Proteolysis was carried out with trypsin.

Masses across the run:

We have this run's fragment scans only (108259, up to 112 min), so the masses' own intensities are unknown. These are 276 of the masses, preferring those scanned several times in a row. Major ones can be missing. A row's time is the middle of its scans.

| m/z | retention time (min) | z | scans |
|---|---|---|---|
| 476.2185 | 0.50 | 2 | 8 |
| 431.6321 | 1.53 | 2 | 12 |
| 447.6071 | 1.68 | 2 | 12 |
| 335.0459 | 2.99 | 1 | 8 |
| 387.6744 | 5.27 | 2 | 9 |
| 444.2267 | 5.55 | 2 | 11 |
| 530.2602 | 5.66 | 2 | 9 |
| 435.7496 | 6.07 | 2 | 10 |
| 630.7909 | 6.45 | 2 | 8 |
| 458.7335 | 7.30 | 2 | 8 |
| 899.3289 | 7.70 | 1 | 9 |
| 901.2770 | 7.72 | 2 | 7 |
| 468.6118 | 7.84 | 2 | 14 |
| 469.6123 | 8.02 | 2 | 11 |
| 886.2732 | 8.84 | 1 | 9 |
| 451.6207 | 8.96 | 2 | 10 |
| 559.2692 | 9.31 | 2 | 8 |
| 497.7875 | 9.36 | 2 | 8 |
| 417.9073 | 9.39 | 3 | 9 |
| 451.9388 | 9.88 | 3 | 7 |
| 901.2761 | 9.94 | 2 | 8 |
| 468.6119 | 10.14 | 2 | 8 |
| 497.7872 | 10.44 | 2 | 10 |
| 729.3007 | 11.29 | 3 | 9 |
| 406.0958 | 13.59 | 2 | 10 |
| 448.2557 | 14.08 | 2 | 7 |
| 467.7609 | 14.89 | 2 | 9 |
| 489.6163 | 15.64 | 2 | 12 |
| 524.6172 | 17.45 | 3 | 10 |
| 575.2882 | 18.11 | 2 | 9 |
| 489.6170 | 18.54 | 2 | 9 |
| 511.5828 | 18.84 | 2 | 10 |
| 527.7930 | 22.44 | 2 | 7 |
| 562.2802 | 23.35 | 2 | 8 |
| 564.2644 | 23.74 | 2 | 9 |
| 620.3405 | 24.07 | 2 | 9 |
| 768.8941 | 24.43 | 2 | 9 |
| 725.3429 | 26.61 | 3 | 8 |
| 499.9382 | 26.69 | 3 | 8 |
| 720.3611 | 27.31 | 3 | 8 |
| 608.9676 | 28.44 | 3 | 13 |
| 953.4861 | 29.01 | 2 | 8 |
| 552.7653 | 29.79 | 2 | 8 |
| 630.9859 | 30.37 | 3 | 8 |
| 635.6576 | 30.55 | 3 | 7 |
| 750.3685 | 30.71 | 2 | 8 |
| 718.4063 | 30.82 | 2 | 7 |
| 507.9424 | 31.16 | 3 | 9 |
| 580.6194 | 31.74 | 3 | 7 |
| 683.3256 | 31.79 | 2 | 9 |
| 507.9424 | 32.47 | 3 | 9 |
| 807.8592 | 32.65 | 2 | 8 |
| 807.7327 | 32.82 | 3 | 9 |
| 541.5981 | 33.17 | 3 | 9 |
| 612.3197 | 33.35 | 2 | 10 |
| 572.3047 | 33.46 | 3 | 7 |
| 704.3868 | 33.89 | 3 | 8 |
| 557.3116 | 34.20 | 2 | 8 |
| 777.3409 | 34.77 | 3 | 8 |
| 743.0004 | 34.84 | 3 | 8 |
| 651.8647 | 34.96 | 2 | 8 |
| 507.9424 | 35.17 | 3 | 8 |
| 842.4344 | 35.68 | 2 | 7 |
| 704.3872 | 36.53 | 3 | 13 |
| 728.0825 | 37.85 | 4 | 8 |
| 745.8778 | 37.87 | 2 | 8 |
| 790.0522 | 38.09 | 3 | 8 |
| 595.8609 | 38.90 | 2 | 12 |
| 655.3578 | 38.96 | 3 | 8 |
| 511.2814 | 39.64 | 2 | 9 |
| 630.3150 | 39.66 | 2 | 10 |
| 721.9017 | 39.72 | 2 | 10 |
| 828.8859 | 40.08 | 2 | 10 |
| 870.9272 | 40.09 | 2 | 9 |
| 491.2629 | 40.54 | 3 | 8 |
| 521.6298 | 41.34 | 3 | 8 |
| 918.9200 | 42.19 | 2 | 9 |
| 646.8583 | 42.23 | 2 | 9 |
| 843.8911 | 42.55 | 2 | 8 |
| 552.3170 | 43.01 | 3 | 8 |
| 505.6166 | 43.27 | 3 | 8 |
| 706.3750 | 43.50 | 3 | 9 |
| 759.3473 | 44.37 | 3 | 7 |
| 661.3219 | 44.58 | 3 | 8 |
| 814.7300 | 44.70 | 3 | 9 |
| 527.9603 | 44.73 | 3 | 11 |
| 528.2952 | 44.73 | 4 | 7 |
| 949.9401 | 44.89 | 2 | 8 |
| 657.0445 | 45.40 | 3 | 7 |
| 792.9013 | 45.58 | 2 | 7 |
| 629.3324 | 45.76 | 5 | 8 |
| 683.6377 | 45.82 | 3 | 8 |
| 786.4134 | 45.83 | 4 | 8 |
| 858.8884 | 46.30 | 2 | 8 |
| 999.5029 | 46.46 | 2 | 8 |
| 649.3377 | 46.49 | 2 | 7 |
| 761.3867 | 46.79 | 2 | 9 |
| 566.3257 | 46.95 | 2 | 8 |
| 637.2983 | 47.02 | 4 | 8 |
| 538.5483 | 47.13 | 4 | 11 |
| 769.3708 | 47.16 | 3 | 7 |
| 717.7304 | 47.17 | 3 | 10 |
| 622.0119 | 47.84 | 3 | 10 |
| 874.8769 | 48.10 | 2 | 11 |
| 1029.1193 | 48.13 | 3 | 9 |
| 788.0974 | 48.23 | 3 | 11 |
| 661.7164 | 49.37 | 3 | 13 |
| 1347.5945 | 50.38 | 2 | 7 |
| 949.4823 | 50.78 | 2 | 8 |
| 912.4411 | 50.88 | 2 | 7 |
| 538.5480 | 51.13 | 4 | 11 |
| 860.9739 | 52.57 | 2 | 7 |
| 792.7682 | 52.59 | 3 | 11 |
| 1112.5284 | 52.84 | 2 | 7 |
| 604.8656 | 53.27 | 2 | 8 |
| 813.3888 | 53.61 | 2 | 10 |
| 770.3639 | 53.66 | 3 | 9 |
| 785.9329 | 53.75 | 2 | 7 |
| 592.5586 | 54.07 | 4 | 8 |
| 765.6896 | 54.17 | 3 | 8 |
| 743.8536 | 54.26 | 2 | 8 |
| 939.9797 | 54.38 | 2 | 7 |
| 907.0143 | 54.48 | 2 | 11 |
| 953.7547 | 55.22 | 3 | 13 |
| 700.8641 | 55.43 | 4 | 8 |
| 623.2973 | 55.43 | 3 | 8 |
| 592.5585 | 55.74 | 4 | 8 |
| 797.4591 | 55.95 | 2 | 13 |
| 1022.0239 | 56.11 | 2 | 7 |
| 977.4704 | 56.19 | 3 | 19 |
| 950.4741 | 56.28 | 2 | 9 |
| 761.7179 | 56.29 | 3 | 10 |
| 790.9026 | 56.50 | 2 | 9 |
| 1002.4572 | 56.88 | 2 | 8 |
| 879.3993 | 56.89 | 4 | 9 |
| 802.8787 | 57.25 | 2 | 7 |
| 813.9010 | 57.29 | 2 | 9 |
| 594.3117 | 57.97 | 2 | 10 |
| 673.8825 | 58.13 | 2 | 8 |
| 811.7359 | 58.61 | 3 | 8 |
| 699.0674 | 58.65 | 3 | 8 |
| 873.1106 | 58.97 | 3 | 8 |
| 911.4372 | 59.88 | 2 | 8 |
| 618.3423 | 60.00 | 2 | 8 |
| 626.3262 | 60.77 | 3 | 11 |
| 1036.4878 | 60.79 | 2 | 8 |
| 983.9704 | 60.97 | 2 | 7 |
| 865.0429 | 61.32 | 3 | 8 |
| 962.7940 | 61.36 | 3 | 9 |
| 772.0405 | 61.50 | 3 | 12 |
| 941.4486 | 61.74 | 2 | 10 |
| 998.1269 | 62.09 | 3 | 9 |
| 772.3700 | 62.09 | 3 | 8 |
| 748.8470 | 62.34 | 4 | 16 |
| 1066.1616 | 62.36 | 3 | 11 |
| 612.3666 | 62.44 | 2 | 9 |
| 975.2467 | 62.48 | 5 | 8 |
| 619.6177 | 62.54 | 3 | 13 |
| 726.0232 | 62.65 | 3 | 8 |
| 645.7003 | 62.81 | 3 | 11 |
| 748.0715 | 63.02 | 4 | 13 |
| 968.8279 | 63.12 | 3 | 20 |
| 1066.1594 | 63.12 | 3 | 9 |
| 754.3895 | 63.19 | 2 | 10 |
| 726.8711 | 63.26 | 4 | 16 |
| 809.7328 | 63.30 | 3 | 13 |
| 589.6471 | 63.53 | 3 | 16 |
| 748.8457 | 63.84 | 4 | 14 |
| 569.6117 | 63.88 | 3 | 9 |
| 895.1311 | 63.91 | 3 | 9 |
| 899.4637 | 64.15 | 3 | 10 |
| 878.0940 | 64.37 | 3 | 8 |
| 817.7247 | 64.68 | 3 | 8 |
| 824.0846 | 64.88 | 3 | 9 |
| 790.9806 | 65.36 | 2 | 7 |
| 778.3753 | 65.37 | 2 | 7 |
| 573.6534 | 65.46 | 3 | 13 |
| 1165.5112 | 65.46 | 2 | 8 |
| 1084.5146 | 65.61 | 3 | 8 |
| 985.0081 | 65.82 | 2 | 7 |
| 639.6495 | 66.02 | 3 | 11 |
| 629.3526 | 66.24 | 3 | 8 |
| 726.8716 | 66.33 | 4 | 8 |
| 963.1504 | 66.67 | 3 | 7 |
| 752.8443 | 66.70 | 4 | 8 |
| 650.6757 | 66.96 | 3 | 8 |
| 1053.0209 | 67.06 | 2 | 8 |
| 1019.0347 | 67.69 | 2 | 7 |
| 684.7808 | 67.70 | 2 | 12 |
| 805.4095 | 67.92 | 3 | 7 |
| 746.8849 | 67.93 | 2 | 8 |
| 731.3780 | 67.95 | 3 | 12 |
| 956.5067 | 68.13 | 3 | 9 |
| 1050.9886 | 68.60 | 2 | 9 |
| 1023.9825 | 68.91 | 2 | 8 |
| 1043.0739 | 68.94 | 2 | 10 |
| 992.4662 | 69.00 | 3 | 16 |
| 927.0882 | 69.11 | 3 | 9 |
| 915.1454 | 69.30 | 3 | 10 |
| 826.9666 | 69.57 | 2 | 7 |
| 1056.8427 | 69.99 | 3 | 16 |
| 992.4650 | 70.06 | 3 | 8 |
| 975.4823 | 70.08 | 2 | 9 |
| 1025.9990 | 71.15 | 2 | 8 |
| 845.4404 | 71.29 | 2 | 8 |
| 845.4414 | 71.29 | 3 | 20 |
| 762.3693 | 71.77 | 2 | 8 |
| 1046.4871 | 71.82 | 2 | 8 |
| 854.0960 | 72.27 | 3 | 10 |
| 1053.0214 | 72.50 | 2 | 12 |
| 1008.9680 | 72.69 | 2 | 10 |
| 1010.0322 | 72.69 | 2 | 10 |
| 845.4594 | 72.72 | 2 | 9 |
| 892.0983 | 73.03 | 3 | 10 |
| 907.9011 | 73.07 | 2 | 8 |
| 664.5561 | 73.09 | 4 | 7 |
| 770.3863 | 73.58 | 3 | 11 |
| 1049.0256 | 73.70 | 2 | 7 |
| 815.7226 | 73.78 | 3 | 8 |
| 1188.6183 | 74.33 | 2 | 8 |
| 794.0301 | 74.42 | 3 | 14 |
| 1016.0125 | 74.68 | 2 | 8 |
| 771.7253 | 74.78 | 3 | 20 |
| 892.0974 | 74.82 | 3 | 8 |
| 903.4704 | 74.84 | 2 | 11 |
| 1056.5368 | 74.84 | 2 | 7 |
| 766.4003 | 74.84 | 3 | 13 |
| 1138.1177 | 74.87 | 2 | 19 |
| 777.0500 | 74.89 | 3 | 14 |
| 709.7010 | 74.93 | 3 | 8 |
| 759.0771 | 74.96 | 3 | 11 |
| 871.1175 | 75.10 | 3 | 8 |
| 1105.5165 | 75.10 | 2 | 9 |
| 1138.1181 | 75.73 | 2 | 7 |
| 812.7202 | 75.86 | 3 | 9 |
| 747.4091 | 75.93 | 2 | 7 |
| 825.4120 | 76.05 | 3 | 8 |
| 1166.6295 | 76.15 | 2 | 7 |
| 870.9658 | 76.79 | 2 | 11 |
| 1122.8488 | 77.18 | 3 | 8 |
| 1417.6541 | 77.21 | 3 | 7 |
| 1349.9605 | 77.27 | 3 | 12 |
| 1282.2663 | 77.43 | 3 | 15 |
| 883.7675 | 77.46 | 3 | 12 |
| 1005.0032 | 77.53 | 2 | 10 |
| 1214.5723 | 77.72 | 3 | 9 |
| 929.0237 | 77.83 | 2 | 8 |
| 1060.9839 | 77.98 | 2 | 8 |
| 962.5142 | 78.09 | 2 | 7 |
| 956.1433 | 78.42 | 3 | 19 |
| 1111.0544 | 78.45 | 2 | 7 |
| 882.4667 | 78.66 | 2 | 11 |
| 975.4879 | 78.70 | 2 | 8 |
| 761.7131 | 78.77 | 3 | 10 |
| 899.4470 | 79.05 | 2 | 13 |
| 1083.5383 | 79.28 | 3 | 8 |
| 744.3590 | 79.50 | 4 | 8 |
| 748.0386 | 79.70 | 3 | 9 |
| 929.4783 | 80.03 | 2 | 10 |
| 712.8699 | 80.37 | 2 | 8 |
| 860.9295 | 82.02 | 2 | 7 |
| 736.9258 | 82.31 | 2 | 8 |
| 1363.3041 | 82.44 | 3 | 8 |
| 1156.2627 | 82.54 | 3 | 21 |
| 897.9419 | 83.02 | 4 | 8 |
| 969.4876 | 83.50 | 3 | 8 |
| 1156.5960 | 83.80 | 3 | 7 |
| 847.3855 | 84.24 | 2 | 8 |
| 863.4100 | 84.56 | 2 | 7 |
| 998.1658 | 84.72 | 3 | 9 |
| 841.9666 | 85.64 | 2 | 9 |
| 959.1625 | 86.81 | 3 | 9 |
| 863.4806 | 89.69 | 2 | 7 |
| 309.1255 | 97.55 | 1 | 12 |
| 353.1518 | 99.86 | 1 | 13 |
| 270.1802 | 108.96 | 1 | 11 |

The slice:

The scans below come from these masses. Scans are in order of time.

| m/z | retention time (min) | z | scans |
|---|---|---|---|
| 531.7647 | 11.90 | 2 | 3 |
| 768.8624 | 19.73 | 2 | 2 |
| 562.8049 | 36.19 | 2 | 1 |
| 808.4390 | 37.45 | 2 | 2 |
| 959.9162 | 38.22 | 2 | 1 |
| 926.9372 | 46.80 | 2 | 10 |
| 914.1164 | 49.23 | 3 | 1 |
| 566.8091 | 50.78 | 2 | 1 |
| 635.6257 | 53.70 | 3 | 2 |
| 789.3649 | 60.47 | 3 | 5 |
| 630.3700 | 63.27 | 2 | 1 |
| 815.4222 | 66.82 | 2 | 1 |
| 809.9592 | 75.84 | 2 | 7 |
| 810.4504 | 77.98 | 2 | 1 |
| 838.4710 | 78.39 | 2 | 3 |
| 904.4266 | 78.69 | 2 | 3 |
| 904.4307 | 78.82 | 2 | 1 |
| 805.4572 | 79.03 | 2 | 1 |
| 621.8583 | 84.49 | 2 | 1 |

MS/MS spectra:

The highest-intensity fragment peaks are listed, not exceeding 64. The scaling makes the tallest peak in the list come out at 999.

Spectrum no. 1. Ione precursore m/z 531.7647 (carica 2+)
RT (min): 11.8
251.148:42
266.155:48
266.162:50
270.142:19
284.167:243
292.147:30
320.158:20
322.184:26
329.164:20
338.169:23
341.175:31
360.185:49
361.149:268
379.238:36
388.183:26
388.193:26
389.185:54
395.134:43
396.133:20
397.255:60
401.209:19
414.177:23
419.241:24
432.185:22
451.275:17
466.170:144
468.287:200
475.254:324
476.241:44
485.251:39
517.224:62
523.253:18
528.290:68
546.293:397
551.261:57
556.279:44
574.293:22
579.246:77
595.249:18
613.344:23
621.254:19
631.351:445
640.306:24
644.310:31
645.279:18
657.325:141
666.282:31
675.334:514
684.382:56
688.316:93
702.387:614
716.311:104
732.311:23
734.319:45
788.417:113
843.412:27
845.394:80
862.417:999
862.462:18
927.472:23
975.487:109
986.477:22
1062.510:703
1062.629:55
Candidate peptides: {"SLC[+57.0215]AYAIHK": 0.99}
Peak annotations:
int. IH: 251.148
y2: 284.167
int. AIH: 322.184
b3: 361.149
y3-H2O: 379.238
int. C[+57.0215]AY: 395.134
y3: 397.255
b4-H2O: 414.177
b4: 432.185
int. C[+57.0215]AYA: 466.170
y4: 468.287
prec-NH3++: 523.253
b5: 595.249
y5: 631.351
b6: 666.282
y6: 702.387
y7-NH3: 845.394
y7: 862.417
y8: 975.487

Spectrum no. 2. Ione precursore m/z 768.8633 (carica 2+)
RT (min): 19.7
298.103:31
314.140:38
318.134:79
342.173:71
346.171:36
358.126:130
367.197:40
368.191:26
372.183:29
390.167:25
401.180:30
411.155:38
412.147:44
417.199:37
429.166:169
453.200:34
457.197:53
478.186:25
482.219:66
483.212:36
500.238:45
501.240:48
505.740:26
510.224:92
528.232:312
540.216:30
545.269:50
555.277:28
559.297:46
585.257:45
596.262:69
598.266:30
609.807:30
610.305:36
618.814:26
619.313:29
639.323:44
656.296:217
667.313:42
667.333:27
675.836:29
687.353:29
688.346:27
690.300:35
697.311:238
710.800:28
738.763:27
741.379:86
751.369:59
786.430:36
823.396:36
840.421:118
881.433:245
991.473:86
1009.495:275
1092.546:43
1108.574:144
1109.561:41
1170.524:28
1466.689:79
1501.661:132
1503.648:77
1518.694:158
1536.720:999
Candidate peptides: {"ADGGQVQLATNDYGK": 0.99}
Peak annotations:
int. GGQV: 342.173
y3: 367.197
b5-H2O: 411.155
b5-NH3: 412.147
b5: 429.166
y4: 482.219
b6-H2O: 510.224
b6: 528.232
y5: 596.262
y11-H2O++: 609.807
y11-NH3++: 610.305
y11++: 618.814
y11++ isotope: 619.313
b7: 656.296
y13-NH3++: 667.313
y13++: 675.836
y6: 697.311
b8-H2O: 751.369
b9-NH3: 823.396
b9: 840.421
y8: 881.433
y9-H2O: 991.473
y9: 1009.495
y10: 1108.574
b12: 1170.524
prec: 1536.720

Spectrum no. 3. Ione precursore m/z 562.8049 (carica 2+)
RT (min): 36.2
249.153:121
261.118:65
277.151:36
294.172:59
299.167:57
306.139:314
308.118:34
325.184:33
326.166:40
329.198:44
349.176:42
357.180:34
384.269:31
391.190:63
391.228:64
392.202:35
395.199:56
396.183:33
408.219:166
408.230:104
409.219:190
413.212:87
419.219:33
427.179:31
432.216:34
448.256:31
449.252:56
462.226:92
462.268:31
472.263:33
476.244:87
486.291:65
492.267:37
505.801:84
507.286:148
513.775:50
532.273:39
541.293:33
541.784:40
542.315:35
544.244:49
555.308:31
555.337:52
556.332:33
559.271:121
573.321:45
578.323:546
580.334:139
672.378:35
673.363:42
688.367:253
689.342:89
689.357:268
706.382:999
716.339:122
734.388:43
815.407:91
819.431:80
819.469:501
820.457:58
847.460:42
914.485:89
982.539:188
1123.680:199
Candidate peptides: {"AAYIQAVNFK": 0.99}
Peak annotations:
y2-NH3: 277.151
int. QAV: 299.167
b3: 306.139
y3-NH3: 391.190
a4: 391.228
y3: 408.230
int. QAVN: 413.212
b4: 419.219
int. AYIQ: 476.244
y4: 507.286
y5: 578.323
y6-NH3: 689.357
y6: 706.382
y7: 819.469
y8: 982.539

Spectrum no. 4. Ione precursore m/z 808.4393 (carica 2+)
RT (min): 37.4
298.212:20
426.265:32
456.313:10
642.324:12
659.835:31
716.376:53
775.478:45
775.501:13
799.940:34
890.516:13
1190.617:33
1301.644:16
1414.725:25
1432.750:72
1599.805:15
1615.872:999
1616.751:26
Candidate peptides: {"ALLQADNDYRPVLK": 0.90}
Peak annotations:
b3: 298.212
b4: 426.265
y4: 456.313
y11++: 659.835
y12++: 716.376
y6: 775.478
prec-NH3++: 799.940
y7: 890.516
y10: 1190.617
y11-NH3: 1301.644
y12-NH3: 1414.725
prec: 1615.872

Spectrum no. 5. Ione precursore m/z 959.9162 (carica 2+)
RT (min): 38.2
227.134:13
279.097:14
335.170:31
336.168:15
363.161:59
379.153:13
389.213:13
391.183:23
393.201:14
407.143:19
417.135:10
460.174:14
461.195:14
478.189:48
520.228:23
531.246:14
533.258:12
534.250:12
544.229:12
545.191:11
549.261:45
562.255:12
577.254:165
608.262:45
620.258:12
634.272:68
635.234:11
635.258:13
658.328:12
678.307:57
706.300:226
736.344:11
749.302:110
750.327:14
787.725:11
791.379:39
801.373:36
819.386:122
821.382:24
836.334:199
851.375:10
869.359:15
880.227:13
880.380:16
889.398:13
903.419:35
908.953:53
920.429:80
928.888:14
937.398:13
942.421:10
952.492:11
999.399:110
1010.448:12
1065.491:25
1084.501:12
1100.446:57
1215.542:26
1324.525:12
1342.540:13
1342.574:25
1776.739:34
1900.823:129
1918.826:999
Candidate peptides: {"AAGYDVELTYSDNETDR": 0.99}
Peak annotations:
int. YD: 279.097
a4: 335.170
b4: 363.161
y3: 391.183
b5-H2O: 460.174
b5: 478.189
y4: 520.228
a6: 549.261
b6: 577.254
y5: 634.272
a7: 678.307
b7: 706.300
y6: 749.302
b8-H2O: 801.373
b8: 819.386
y7: 836.334
y14-H2O++: 851.375
y15-NH3++: 880.380
b9: 920.429
y8: 999.399
b10-H2O: 1065.491
y9: 1100.446
y11: 1342.574
y15: 1776.739
prec: 1918.826

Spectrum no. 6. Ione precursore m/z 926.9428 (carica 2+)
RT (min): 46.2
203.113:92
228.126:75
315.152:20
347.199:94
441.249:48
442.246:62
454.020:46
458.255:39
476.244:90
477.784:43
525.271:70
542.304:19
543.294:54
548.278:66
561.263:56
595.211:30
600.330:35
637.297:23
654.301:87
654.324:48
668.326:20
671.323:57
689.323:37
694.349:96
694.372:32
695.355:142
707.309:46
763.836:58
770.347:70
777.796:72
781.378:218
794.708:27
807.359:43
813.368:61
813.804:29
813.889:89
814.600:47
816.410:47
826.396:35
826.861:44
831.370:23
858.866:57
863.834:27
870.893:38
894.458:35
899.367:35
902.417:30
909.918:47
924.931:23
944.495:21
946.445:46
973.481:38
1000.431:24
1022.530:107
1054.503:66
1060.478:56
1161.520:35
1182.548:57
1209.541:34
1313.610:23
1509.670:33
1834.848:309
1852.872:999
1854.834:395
Candidate peptides: none found

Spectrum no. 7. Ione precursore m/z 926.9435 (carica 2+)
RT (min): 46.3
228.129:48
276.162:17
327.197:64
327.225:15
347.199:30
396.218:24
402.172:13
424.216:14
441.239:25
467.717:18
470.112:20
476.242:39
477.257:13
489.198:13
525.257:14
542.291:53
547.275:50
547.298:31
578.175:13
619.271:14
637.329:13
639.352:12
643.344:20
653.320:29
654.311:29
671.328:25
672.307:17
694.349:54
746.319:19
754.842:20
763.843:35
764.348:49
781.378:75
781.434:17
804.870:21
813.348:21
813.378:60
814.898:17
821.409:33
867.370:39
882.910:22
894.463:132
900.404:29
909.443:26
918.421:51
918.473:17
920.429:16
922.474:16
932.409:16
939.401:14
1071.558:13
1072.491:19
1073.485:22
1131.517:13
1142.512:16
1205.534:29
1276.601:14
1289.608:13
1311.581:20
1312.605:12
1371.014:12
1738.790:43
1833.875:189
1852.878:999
Candidate peptides: no reliable match

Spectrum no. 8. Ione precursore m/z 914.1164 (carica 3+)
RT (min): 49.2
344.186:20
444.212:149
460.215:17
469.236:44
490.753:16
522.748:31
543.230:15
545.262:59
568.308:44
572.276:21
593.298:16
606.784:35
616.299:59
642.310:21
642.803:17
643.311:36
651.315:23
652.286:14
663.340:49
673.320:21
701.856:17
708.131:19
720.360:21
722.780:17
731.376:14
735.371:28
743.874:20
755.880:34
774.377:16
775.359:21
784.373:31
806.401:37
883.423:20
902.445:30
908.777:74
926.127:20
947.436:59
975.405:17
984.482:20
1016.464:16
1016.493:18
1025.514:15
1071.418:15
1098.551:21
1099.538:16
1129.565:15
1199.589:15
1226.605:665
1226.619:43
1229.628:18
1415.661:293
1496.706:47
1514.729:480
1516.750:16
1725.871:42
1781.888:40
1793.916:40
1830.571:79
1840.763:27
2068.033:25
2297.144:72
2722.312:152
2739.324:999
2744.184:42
Candidate peptides: {"GGHYQAGLYPVSANVPLGGQTGATPDGR": 0.99}
Peak annotations:
y4: 444.212
int. PVSAN: 469.236
b10++: 522.748
b5: 543.230
y5: 545.262
int. PVSANV: 568.308
b11++: 572.276
b12-H2O++: 606.784
y6: 616.299
b13-H2O++: 642.310
b13-NH3++: 642.803
b13++: 651.315
y14++: 663.340
y7: 673.320
y15++: 720.360
y16++: 755.880
y8: 774.377
b8: 784.373
b16++: 806.401
y9: 902.445
b9: 947.436
y11: 1016.464
b21-H2O++: 1025.514
b23++: 1098.551
y12: 1129.565
y13: 1226.619
b14: 1415.661
b15-H2O: 1496.706
b15: 1514.729
b18: 1781.888
y19: 1793.916
b21: 2068.033
b24: 2297.144

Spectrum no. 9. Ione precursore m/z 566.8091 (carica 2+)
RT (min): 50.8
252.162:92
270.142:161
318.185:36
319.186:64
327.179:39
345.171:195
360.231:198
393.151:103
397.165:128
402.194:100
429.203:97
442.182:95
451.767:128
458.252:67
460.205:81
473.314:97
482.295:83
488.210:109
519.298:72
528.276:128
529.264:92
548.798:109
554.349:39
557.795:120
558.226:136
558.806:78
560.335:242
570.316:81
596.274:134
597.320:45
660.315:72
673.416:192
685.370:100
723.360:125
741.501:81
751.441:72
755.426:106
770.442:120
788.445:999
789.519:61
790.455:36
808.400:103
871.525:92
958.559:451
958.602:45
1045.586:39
Candidate peptides: {"SSGIDLSNVLK": 0.99}
Peak annotations:
b4: 345.171
b5-H2O: 442.182
b5: 460.205
y4: 473.314
prec-H2O++: 557.795
y5: 560.335
b7: 660.315
y6: 673.416
y7-H2O: 770.442
y7: 788.445
y9: 958.559
y10: 1045.586

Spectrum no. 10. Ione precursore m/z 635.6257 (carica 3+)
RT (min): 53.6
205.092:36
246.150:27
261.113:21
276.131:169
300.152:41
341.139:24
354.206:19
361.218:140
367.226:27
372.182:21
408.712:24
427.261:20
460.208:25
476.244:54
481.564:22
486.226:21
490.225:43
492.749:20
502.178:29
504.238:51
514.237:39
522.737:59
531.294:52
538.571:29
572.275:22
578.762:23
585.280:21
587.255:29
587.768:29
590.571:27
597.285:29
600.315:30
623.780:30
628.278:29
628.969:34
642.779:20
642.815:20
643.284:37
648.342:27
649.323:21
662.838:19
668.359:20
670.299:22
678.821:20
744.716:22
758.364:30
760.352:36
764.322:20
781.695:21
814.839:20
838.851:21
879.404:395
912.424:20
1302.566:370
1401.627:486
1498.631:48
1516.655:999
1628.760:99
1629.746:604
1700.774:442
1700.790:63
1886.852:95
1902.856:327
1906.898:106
Candidate peptides: {"FGALDVEEPWDDEARR": 0.99}
Peak annotations:
b2: 205.092
b3: 276.131
int. ALD: 300.152
y6-H2O++: 372.182
a5: 476.244
b5-H2O: 486.226
b5: 504.238
y8-NH3++: 514.237
y8++: 522.737
y4: 531.294
y9-NH3++: 578.762
y9++: 587.255
y10-H2O++: 642.779
y10-NH3++: 643.284
y15++: 879.404
y10: 1302.566
y11: 1401.627
y12-H2O: 1498.631
y12: 1516.655
y13: 1629.746
y14: 1700.790

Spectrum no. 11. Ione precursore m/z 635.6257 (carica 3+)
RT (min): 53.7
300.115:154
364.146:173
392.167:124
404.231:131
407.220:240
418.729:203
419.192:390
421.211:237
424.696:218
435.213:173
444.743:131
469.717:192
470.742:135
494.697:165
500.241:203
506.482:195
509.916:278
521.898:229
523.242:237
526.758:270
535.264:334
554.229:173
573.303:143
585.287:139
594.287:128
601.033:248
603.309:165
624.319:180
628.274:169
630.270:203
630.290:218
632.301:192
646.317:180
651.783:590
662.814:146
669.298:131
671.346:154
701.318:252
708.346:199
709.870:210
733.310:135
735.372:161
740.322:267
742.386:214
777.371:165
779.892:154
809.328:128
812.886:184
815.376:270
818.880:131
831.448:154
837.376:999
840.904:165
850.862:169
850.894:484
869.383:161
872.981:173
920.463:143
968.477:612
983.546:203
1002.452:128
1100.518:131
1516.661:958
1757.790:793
Candidate peptides: {"FGALDVEEPWDDEARR": 0.90}
Peak annotations:
b6: 603.309
y5: 646.317
y10++: 651.783
y11++: 701.318
y13++: 815.376
y14++: 850.894
y12: 1516.661
y15: 1757.790

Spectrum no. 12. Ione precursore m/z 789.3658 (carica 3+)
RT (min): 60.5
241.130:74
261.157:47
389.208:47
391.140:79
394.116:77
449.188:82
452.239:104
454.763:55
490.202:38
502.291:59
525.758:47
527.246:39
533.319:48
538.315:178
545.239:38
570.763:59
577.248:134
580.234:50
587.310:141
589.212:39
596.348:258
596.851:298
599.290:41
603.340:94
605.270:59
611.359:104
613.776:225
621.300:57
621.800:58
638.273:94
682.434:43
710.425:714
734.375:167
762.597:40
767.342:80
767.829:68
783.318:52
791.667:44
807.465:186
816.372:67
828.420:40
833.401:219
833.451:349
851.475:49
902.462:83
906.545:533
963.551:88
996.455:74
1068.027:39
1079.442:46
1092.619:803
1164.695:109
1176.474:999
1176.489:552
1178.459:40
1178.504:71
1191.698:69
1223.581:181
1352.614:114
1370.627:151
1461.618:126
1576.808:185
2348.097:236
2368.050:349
Candidate peptides: {"RLDTTFVC[+57.0215]FTEYDDTIQNK": 0.99}
Peak annotations:
y2: 261.157
y3: 389.208
y4: 502.291
b9++: 570.763
b5: 587.310
y5: 603.340
y10-NH3++: 605.270
y10++: 613.776
b10++: 621.300
b10++ isotope: 621.800
b6: 734.375
b12++: 767.342
y7-NH3: 816.372
y7: 833.401
b7: 833.451
y8: 996.455
b10-H2O: 1223.581
b11-H2O: 1352.614
b11: 1370.627
Likely also present: RGIAVNVPVWVPDNC[+57.0215]IQC[+57.0215]NR [z=3] - y3 449.188, y4 577.248, b6 611.359, b7 710.425, b9 906.545, b10 1092.619, y9 1176.474, y11 1461.618

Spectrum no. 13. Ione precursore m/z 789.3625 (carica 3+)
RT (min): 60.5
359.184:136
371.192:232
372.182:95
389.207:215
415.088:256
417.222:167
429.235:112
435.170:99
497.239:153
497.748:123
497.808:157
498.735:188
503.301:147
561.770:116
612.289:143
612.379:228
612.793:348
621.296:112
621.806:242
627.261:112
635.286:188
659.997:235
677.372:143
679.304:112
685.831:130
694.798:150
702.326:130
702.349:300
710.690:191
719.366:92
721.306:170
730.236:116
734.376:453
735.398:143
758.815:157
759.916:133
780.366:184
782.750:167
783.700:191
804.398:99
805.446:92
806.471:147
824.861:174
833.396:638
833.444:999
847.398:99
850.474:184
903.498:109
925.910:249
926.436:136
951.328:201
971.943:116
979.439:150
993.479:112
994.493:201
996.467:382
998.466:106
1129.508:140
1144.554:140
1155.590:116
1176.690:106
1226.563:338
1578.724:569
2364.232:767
The same precursor as scan 12 and at about the same time. Shared peaks include that scan's b6, b7, b10++, y3, y7 and y8.
Candidate peptides: {"RLDTTFVC[+57.0215]FTEYDDTIQNK": 0.99}
Peak annotations:
b6-NH3++: 359.184
y3-NH3: 372.182
y3: 389.207
b7++: 417.222
b8++: 497.239
y8++: 498.735
b9-H2O++: 561.770
b10-H2O++: 612.289
b10-NH3++: 612.793
b10++: 621.296
b11++: 685.831
b6: 734.376
y12-NH3++: 758.815
prec-NH3+++: 783.700
a7: 805.446
b13++: 824.861
y7: 833.396
b7: 833.444
y8-NH3: 979.439
b8: 993.479
y8: 996.467
y10: 1226.563

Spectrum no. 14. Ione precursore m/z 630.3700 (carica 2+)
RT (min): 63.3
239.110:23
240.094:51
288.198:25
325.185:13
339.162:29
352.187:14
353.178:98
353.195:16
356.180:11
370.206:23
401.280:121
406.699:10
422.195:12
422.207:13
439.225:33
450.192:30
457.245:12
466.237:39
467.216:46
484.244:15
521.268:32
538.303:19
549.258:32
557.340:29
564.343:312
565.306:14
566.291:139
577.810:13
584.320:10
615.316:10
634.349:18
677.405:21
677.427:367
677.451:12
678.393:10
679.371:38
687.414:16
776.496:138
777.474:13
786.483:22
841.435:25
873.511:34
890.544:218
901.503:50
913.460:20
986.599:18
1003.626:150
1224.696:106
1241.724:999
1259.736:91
Candidate peptides: {"QQLNVLYIIR": 0.99}
Peak annotations:
b2-H2O: 239.110
b2-NH3: 240.094
y2: 288.198
b3-NH3: 353.178
b3: 370.206
y3: 401.280
b4-H2O: 466.237
b4-NH3: 467.216
b4: 484.244
y4: 564.343
b5-H2O: 565.306
b5-NH3: 566.291
y5: 677.427
b6-H2O: 678.393
b6-NH3: 679.371
y6: 776.496
b7-H2O: 841.435
y7-NH3: 873.511
y7: 890.544
y8-NH3: 986.599
y8: 1003.626
prec: 1259.736

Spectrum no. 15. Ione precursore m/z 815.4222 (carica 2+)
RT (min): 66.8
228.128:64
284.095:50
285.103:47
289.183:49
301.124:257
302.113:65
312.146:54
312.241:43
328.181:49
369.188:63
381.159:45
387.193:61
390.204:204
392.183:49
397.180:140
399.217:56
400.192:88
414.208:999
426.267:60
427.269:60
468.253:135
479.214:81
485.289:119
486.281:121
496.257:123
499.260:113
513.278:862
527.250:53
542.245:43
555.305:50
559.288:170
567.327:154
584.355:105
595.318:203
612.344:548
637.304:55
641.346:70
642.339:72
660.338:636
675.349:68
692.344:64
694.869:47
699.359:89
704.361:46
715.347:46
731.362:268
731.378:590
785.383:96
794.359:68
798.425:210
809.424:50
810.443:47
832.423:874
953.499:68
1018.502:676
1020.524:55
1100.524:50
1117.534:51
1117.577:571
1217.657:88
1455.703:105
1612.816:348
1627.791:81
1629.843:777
Candidate peptides: {"WNLVVWTAGNVSQR": 0.99}
Peak annotations:
b2: 301.124
y3: 390.204
b3-NH3: 397.180
b3: 414.208
int. NLVV: 426.267
b4-NH3: 496.257
b4: 513.278
y10++: 559.288
a5: 584.355
b5-NH3: 595.318
b5: 612.344
y6-H2O: 642.339
y6: 660.338
y7: 731.378
b6: 798.425
y8: 832.423
b8-NH3: 953.499
y9: 1018.502
y10-NH3: 1100.524
y10: 1117.577
b13: 1455.703
prec: 1629.843

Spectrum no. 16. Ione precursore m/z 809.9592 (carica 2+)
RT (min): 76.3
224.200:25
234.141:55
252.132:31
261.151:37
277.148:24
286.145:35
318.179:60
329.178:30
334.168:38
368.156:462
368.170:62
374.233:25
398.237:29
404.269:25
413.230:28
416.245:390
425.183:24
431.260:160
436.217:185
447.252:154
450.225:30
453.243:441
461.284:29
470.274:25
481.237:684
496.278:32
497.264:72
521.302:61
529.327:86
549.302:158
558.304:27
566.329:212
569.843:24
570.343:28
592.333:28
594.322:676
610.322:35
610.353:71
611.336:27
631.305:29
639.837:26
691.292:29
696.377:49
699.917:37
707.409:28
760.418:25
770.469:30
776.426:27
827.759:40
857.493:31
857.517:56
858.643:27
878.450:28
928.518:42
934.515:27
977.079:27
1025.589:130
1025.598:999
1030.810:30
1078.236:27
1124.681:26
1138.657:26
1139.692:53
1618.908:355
Candidate peptides: {"YGFLLPASQIIPTAK": 0.99}
Peak annotations:
int. GFL: 318.179
int. SQI: 329.178
b3: 368.156
y4-H2O: 398.237
y4: 416.245
int. GFLL: 431.260
a4: 453.243
b4: 481.237
int. PASQI: 497.264
y5: 529.327
a5: 566.329
y11++: 569.843
y11++ isotope: 570.343
b5: 594.322
int. PASQII: 610.353
y13++: 699.917
y7: 770.469
y8: 857.517
y9: 928.518
y10: 1025.598
y11: 1138.657
prec: 1618.908

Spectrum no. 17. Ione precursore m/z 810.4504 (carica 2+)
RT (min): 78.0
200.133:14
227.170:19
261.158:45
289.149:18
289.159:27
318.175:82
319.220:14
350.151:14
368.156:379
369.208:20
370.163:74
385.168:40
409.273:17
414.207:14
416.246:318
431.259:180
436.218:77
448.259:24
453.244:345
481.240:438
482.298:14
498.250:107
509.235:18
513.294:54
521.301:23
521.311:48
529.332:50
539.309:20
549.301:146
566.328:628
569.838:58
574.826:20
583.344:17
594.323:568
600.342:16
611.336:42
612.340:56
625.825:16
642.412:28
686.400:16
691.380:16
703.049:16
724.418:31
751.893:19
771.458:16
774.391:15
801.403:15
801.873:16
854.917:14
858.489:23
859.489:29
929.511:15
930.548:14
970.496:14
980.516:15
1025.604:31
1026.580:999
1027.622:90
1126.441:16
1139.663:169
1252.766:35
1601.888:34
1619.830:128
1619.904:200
Relative to scan 16, the neutral mass is about 0.98 Da heavier. Shared peaks include scan 16's b3, b4, b5, y4 and y5. Moved by the same mass: scan 16's y7 to 771.458, y8 to 858.489, y9 to 929.511, y10 to 1026.580, y11 to 1139.663.
Candidate peptides: {"YGFLLPASQ[+0.9840]IIPTAK": 0.99}
Peak annotations:
int. FL: 261.158
b3-H2O: 350.151
b3: 368.156
int. LPAS: 369.208
int. PASQ[+0.9840]: 385.168
y4: 416.246
a4: 453.244
b4: 481.240
int. PASQ[+0.9840]I: 498.250
y5: 529.332
a5: 566.328
b5: 594.323
int. PASQ[+0.9840]II: 611.336
y6: 642.412
b6: 691.380
y7: 771.458
y8: 858.489
y9: 929.511
y10: 1026.580
y11: 1139.663
y12: 1252.766
prec: 1619.904

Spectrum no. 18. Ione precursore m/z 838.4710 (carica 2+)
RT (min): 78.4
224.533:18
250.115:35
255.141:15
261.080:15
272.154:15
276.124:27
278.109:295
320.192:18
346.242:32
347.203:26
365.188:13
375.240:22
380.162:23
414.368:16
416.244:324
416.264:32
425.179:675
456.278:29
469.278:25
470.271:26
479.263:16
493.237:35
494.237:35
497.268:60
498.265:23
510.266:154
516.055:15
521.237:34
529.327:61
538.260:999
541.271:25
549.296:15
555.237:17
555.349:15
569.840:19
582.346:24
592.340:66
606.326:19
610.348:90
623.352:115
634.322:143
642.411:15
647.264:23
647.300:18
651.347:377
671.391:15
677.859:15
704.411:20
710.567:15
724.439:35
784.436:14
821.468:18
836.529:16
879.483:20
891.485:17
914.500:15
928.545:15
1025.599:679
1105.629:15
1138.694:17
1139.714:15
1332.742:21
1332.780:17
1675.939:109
Compared with scan 16, this peptide measures about 57.02 Da heavier. The peaks in common include that scan's y4, y5, y10 and y11++. Moved by the same mass: that scan's b3 to 425.179, b4 to 538.260, b5 to 651.347.
Candidate peptides: {"[+57.0215]-YGFLLPASQIIPTAK": 0.75}
Peak annotations:
a2: 250.115
b2: 278.109
y4: 416.244
b3: 425.179
int. PASQI: 497.268
a4: 510.266
y5: 529.327
b4: 538.260
y11++: 569.840
int. PASQII: 610.348
a5: 623.352
y6: 642.411
b5: 651.347
y9: 928.545
y10: 1025.599
y11: 1138.694

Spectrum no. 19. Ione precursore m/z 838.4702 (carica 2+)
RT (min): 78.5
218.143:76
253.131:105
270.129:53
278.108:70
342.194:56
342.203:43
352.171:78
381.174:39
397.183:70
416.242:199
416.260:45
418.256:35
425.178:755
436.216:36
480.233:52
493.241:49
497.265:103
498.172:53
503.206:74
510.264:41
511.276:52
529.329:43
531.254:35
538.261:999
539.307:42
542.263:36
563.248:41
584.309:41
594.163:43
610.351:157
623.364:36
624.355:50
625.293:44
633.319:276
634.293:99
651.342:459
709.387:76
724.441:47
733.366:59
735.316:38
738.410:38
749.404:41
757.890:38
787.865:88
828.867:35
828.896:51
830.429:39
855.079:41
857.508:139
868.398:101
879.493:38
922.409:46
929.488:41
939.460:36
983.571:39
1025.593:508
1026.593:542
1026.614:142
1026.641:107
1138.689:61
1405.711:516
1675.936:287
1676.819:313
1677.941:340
Candidate peptides: {"[+57.0215]-YGFLLPASQIIPTAK": 0.40}
Peak annotations:
b2: 278.108
a3: 397.183
y4: 416.242
b3: 425.178
int. PASQI: 497.265
a4: 510.264
y5: 529.329
b4: 538.261
int. PASQII: 610.351
b5: 651.342
y8: 857.508
y10: 1025.593
y10 isotope: 1026.593
y11: 1138.689
prec: 1675.936

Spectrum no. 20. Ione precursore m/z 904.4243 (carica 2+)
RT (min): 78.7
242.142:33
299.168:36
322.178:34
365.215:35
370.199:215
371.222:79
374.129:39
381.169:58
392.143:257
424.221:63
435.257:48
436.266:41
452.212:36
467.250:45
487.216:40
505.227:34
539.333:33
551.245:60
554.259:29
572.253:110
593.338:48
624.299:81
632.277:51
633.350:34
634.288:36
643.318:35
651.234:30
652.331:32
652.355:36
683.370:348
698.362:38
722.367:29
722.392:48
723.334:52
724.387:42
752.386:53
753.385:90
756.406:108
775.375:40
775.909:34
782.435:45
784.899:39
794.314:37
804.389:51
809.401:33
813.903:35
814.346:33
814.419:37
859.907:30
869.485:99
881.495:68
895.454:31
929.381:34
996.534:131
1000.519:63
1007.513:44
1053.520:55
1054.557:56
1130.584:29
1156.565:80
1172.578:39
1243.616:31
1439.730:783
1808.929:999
Candidate peptides: {"EFDIFC[+57.0215]DVVPDAPVGK": 0.90}
Peak annotations:
b3-H2O: 374.129
b3: 392.143
b4-H2O: 487.216
b4: 505.227
b5-H2O: 634.288
y12-H2O++: 643.318
y12++: 652.331
y7: 683.370
y8: 782.435
b6-H2O: 794.314
y9: 881.495
y10: 996.534
y11: 1156.565
Likely also present: AIGQPVDAGMLYGTLFR [z=2] - y5 593.338, b8 752.386, y6 756.406, y7 869.485, y8 1000.519, y11 1243.616, y13 1439.730

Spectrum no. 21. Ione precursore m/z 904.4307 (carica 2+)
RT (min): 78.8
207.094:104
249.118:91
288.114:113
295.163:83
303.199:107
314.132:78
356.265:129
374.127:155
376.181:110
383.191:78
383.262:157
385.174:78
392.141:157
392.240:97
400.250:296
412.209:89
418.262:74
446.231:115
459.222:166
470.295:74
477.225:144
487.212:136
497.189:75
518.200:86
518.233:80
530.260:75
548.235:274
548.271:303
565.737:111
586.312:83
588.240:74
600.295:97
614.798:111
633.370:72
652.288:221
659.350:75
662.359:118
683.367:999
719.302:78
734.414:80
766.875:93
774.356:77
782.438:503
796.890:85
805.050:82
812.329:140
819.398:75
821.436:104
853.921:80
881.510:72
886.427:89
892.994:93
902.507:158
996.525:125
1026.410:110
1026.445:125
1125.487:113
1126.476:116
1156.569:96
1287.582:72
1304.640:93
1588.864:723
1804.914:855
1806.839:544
Same precursor as scan 20 and at about the same time. Shared peaks include that scan's b3, y7, y8, y9, y10 and y11.
Candidate peptides: {"EFDIFC[+57.0215]DVVPDAPVGK": 0.99}
Peak annotations:
a2: 249.118
y3: 303.199
b3-H2O: 374.127
int. FDI: 376.181
int. VPDA: 383.191
b3: 392.141
y4: 400.250
b4-H2O: 487.212
y6: 586.312
b5: 652.288
y7: 683.367
y8: 782.438
b6: 812.329
y9: 881.510
y10: 996.525
b8: 1026.410
b9: 1125.487
y11: 1156.569

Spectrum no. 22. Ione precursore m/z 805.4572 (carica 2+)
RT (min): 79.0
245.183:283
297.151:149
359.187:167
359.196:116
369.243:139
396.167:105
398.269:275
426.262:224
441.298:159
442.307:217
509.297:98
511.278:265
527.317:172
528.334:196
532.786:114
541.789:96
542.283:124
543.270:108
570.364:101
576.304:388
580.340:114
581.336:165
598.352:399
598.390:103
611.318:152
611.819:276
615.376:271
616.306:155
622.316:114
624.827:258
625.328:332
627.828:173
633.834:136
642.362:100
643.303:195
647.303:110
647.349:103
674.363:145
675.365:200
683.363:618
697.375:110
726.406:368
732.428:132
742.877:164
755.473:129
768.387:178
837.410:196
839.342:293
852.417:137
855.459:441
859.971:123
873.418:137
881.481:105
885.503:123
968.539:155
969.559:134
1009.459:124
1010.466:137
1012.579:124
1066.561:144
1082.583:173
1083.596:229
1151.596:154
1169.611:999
Candidate peptides: {"AILQTAQELNSPVIL": 0.99}
Peak annotations:
y2: 245.183
b5: 527.317
y5: 528.334
b6-H2O: 580.340
b6-NH3: 581.336
b6: 598.352
b7: 726.406
y7: 755.473
b8: 855.459
b9: 968.539
y9: 1012.579
y10-NH3: 1066.561
b10: 1082.583
y10: 1083.596
b11-H2O: 1151.596
b11: 1169.611

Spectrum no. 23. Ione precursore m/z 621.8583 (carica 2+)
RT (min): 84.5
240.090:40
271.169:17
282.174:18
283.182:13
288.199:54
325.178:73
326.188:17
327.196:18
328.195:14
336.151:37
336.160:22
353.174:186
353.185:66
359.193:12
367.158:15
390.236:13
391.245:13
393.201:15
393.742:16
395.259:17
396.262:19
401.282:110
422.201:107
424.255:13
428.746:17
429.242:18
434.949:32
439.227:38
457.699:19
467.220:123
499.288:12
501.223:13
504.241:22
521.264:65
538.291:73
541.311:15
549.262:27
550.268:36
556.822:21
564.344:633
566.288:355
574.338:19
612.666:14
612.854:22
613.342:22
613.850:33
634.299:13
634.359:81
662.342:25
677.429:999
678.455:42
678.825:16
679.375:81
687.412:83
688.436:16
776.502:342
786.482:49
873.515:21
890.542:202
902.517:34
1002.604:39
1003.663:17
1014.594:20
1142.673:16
Against scan 14, this peptide measures about 17.02 Da lighter. Shared peaks include that scan's y2, y3, y4, y5, y6 and y7. Moved by the same mass: scan 14's b3 to 353.185, b4 to 467.220.
Candidate peptides: {"[-17.0265]-QQLNVLYIIR": 0.99}
Peak annotations:
y2-NH3: 271.169
y2: 288.199
b3-NH3: 336.151
b3: 353.185
int. LYI: 390.236
y3: 401.282
a4: 439.227
b4: 467.220
a5: 538.291
b5-NH3: 549.262
y4: 564.344
b5: 566.288
prec-H2O++: 612.854
prec-NH3++: 613.342
b6-NH3: 662.342
y5: 677.429
b6: 679.375
y6: 776.502
y7-NH3: 873.515
y7: 890.542

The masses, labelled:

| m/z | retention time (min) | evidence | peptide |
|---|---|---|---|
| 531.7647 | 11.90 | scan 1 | SLC[+57.0215]AYAIHK |
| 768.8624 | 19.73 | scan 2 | ADGGQVQLATNDYGK |
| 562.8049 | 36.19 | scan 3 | AAYIQAVNFK |
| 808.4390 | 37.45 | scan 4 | ALLQADNDYRPVLK |
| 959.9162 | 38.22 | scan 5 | AAGYDVELTYSDNETDR |
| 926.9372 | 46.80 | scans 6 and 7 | unknown |
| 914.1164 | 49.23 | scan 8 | GGHYQAGLYPVSANVPLGGQTGATPDGR |
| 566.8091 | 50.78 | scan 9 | SSGIDLSNVLK |
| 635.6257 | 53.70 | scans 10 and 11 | FGALDVEEPWDDEARR |
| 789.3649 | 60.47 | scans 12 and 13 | RLDTTFVC[+57.0215]FTEYDDTIQNK |
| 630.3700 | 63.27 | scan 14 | QQLNVLYIIR |
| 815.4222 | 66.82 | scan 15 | WNLVVWTAGNVSQR |
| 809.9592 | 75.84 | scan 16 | YGFLLPASQIIPTAK |
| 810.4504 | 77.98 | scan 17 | YGFLLPASQ[+0.9840]IIPTAK |
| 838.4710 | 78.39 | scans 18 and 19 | [+57.0215]-YGFLLPASQIIPTAK (uncertain) |
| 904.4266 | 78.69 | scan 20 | EFDIFC[+57.0215]DVVPDAPVGK |
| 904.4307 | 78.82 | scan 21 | EFDIFC[+57.0215]DVVPDAPVGK |
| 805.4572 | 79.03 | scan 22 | AILQTAQELNSPVIL |
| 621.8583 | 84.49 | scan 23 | [-17.0265]-QQLNVLYIIR |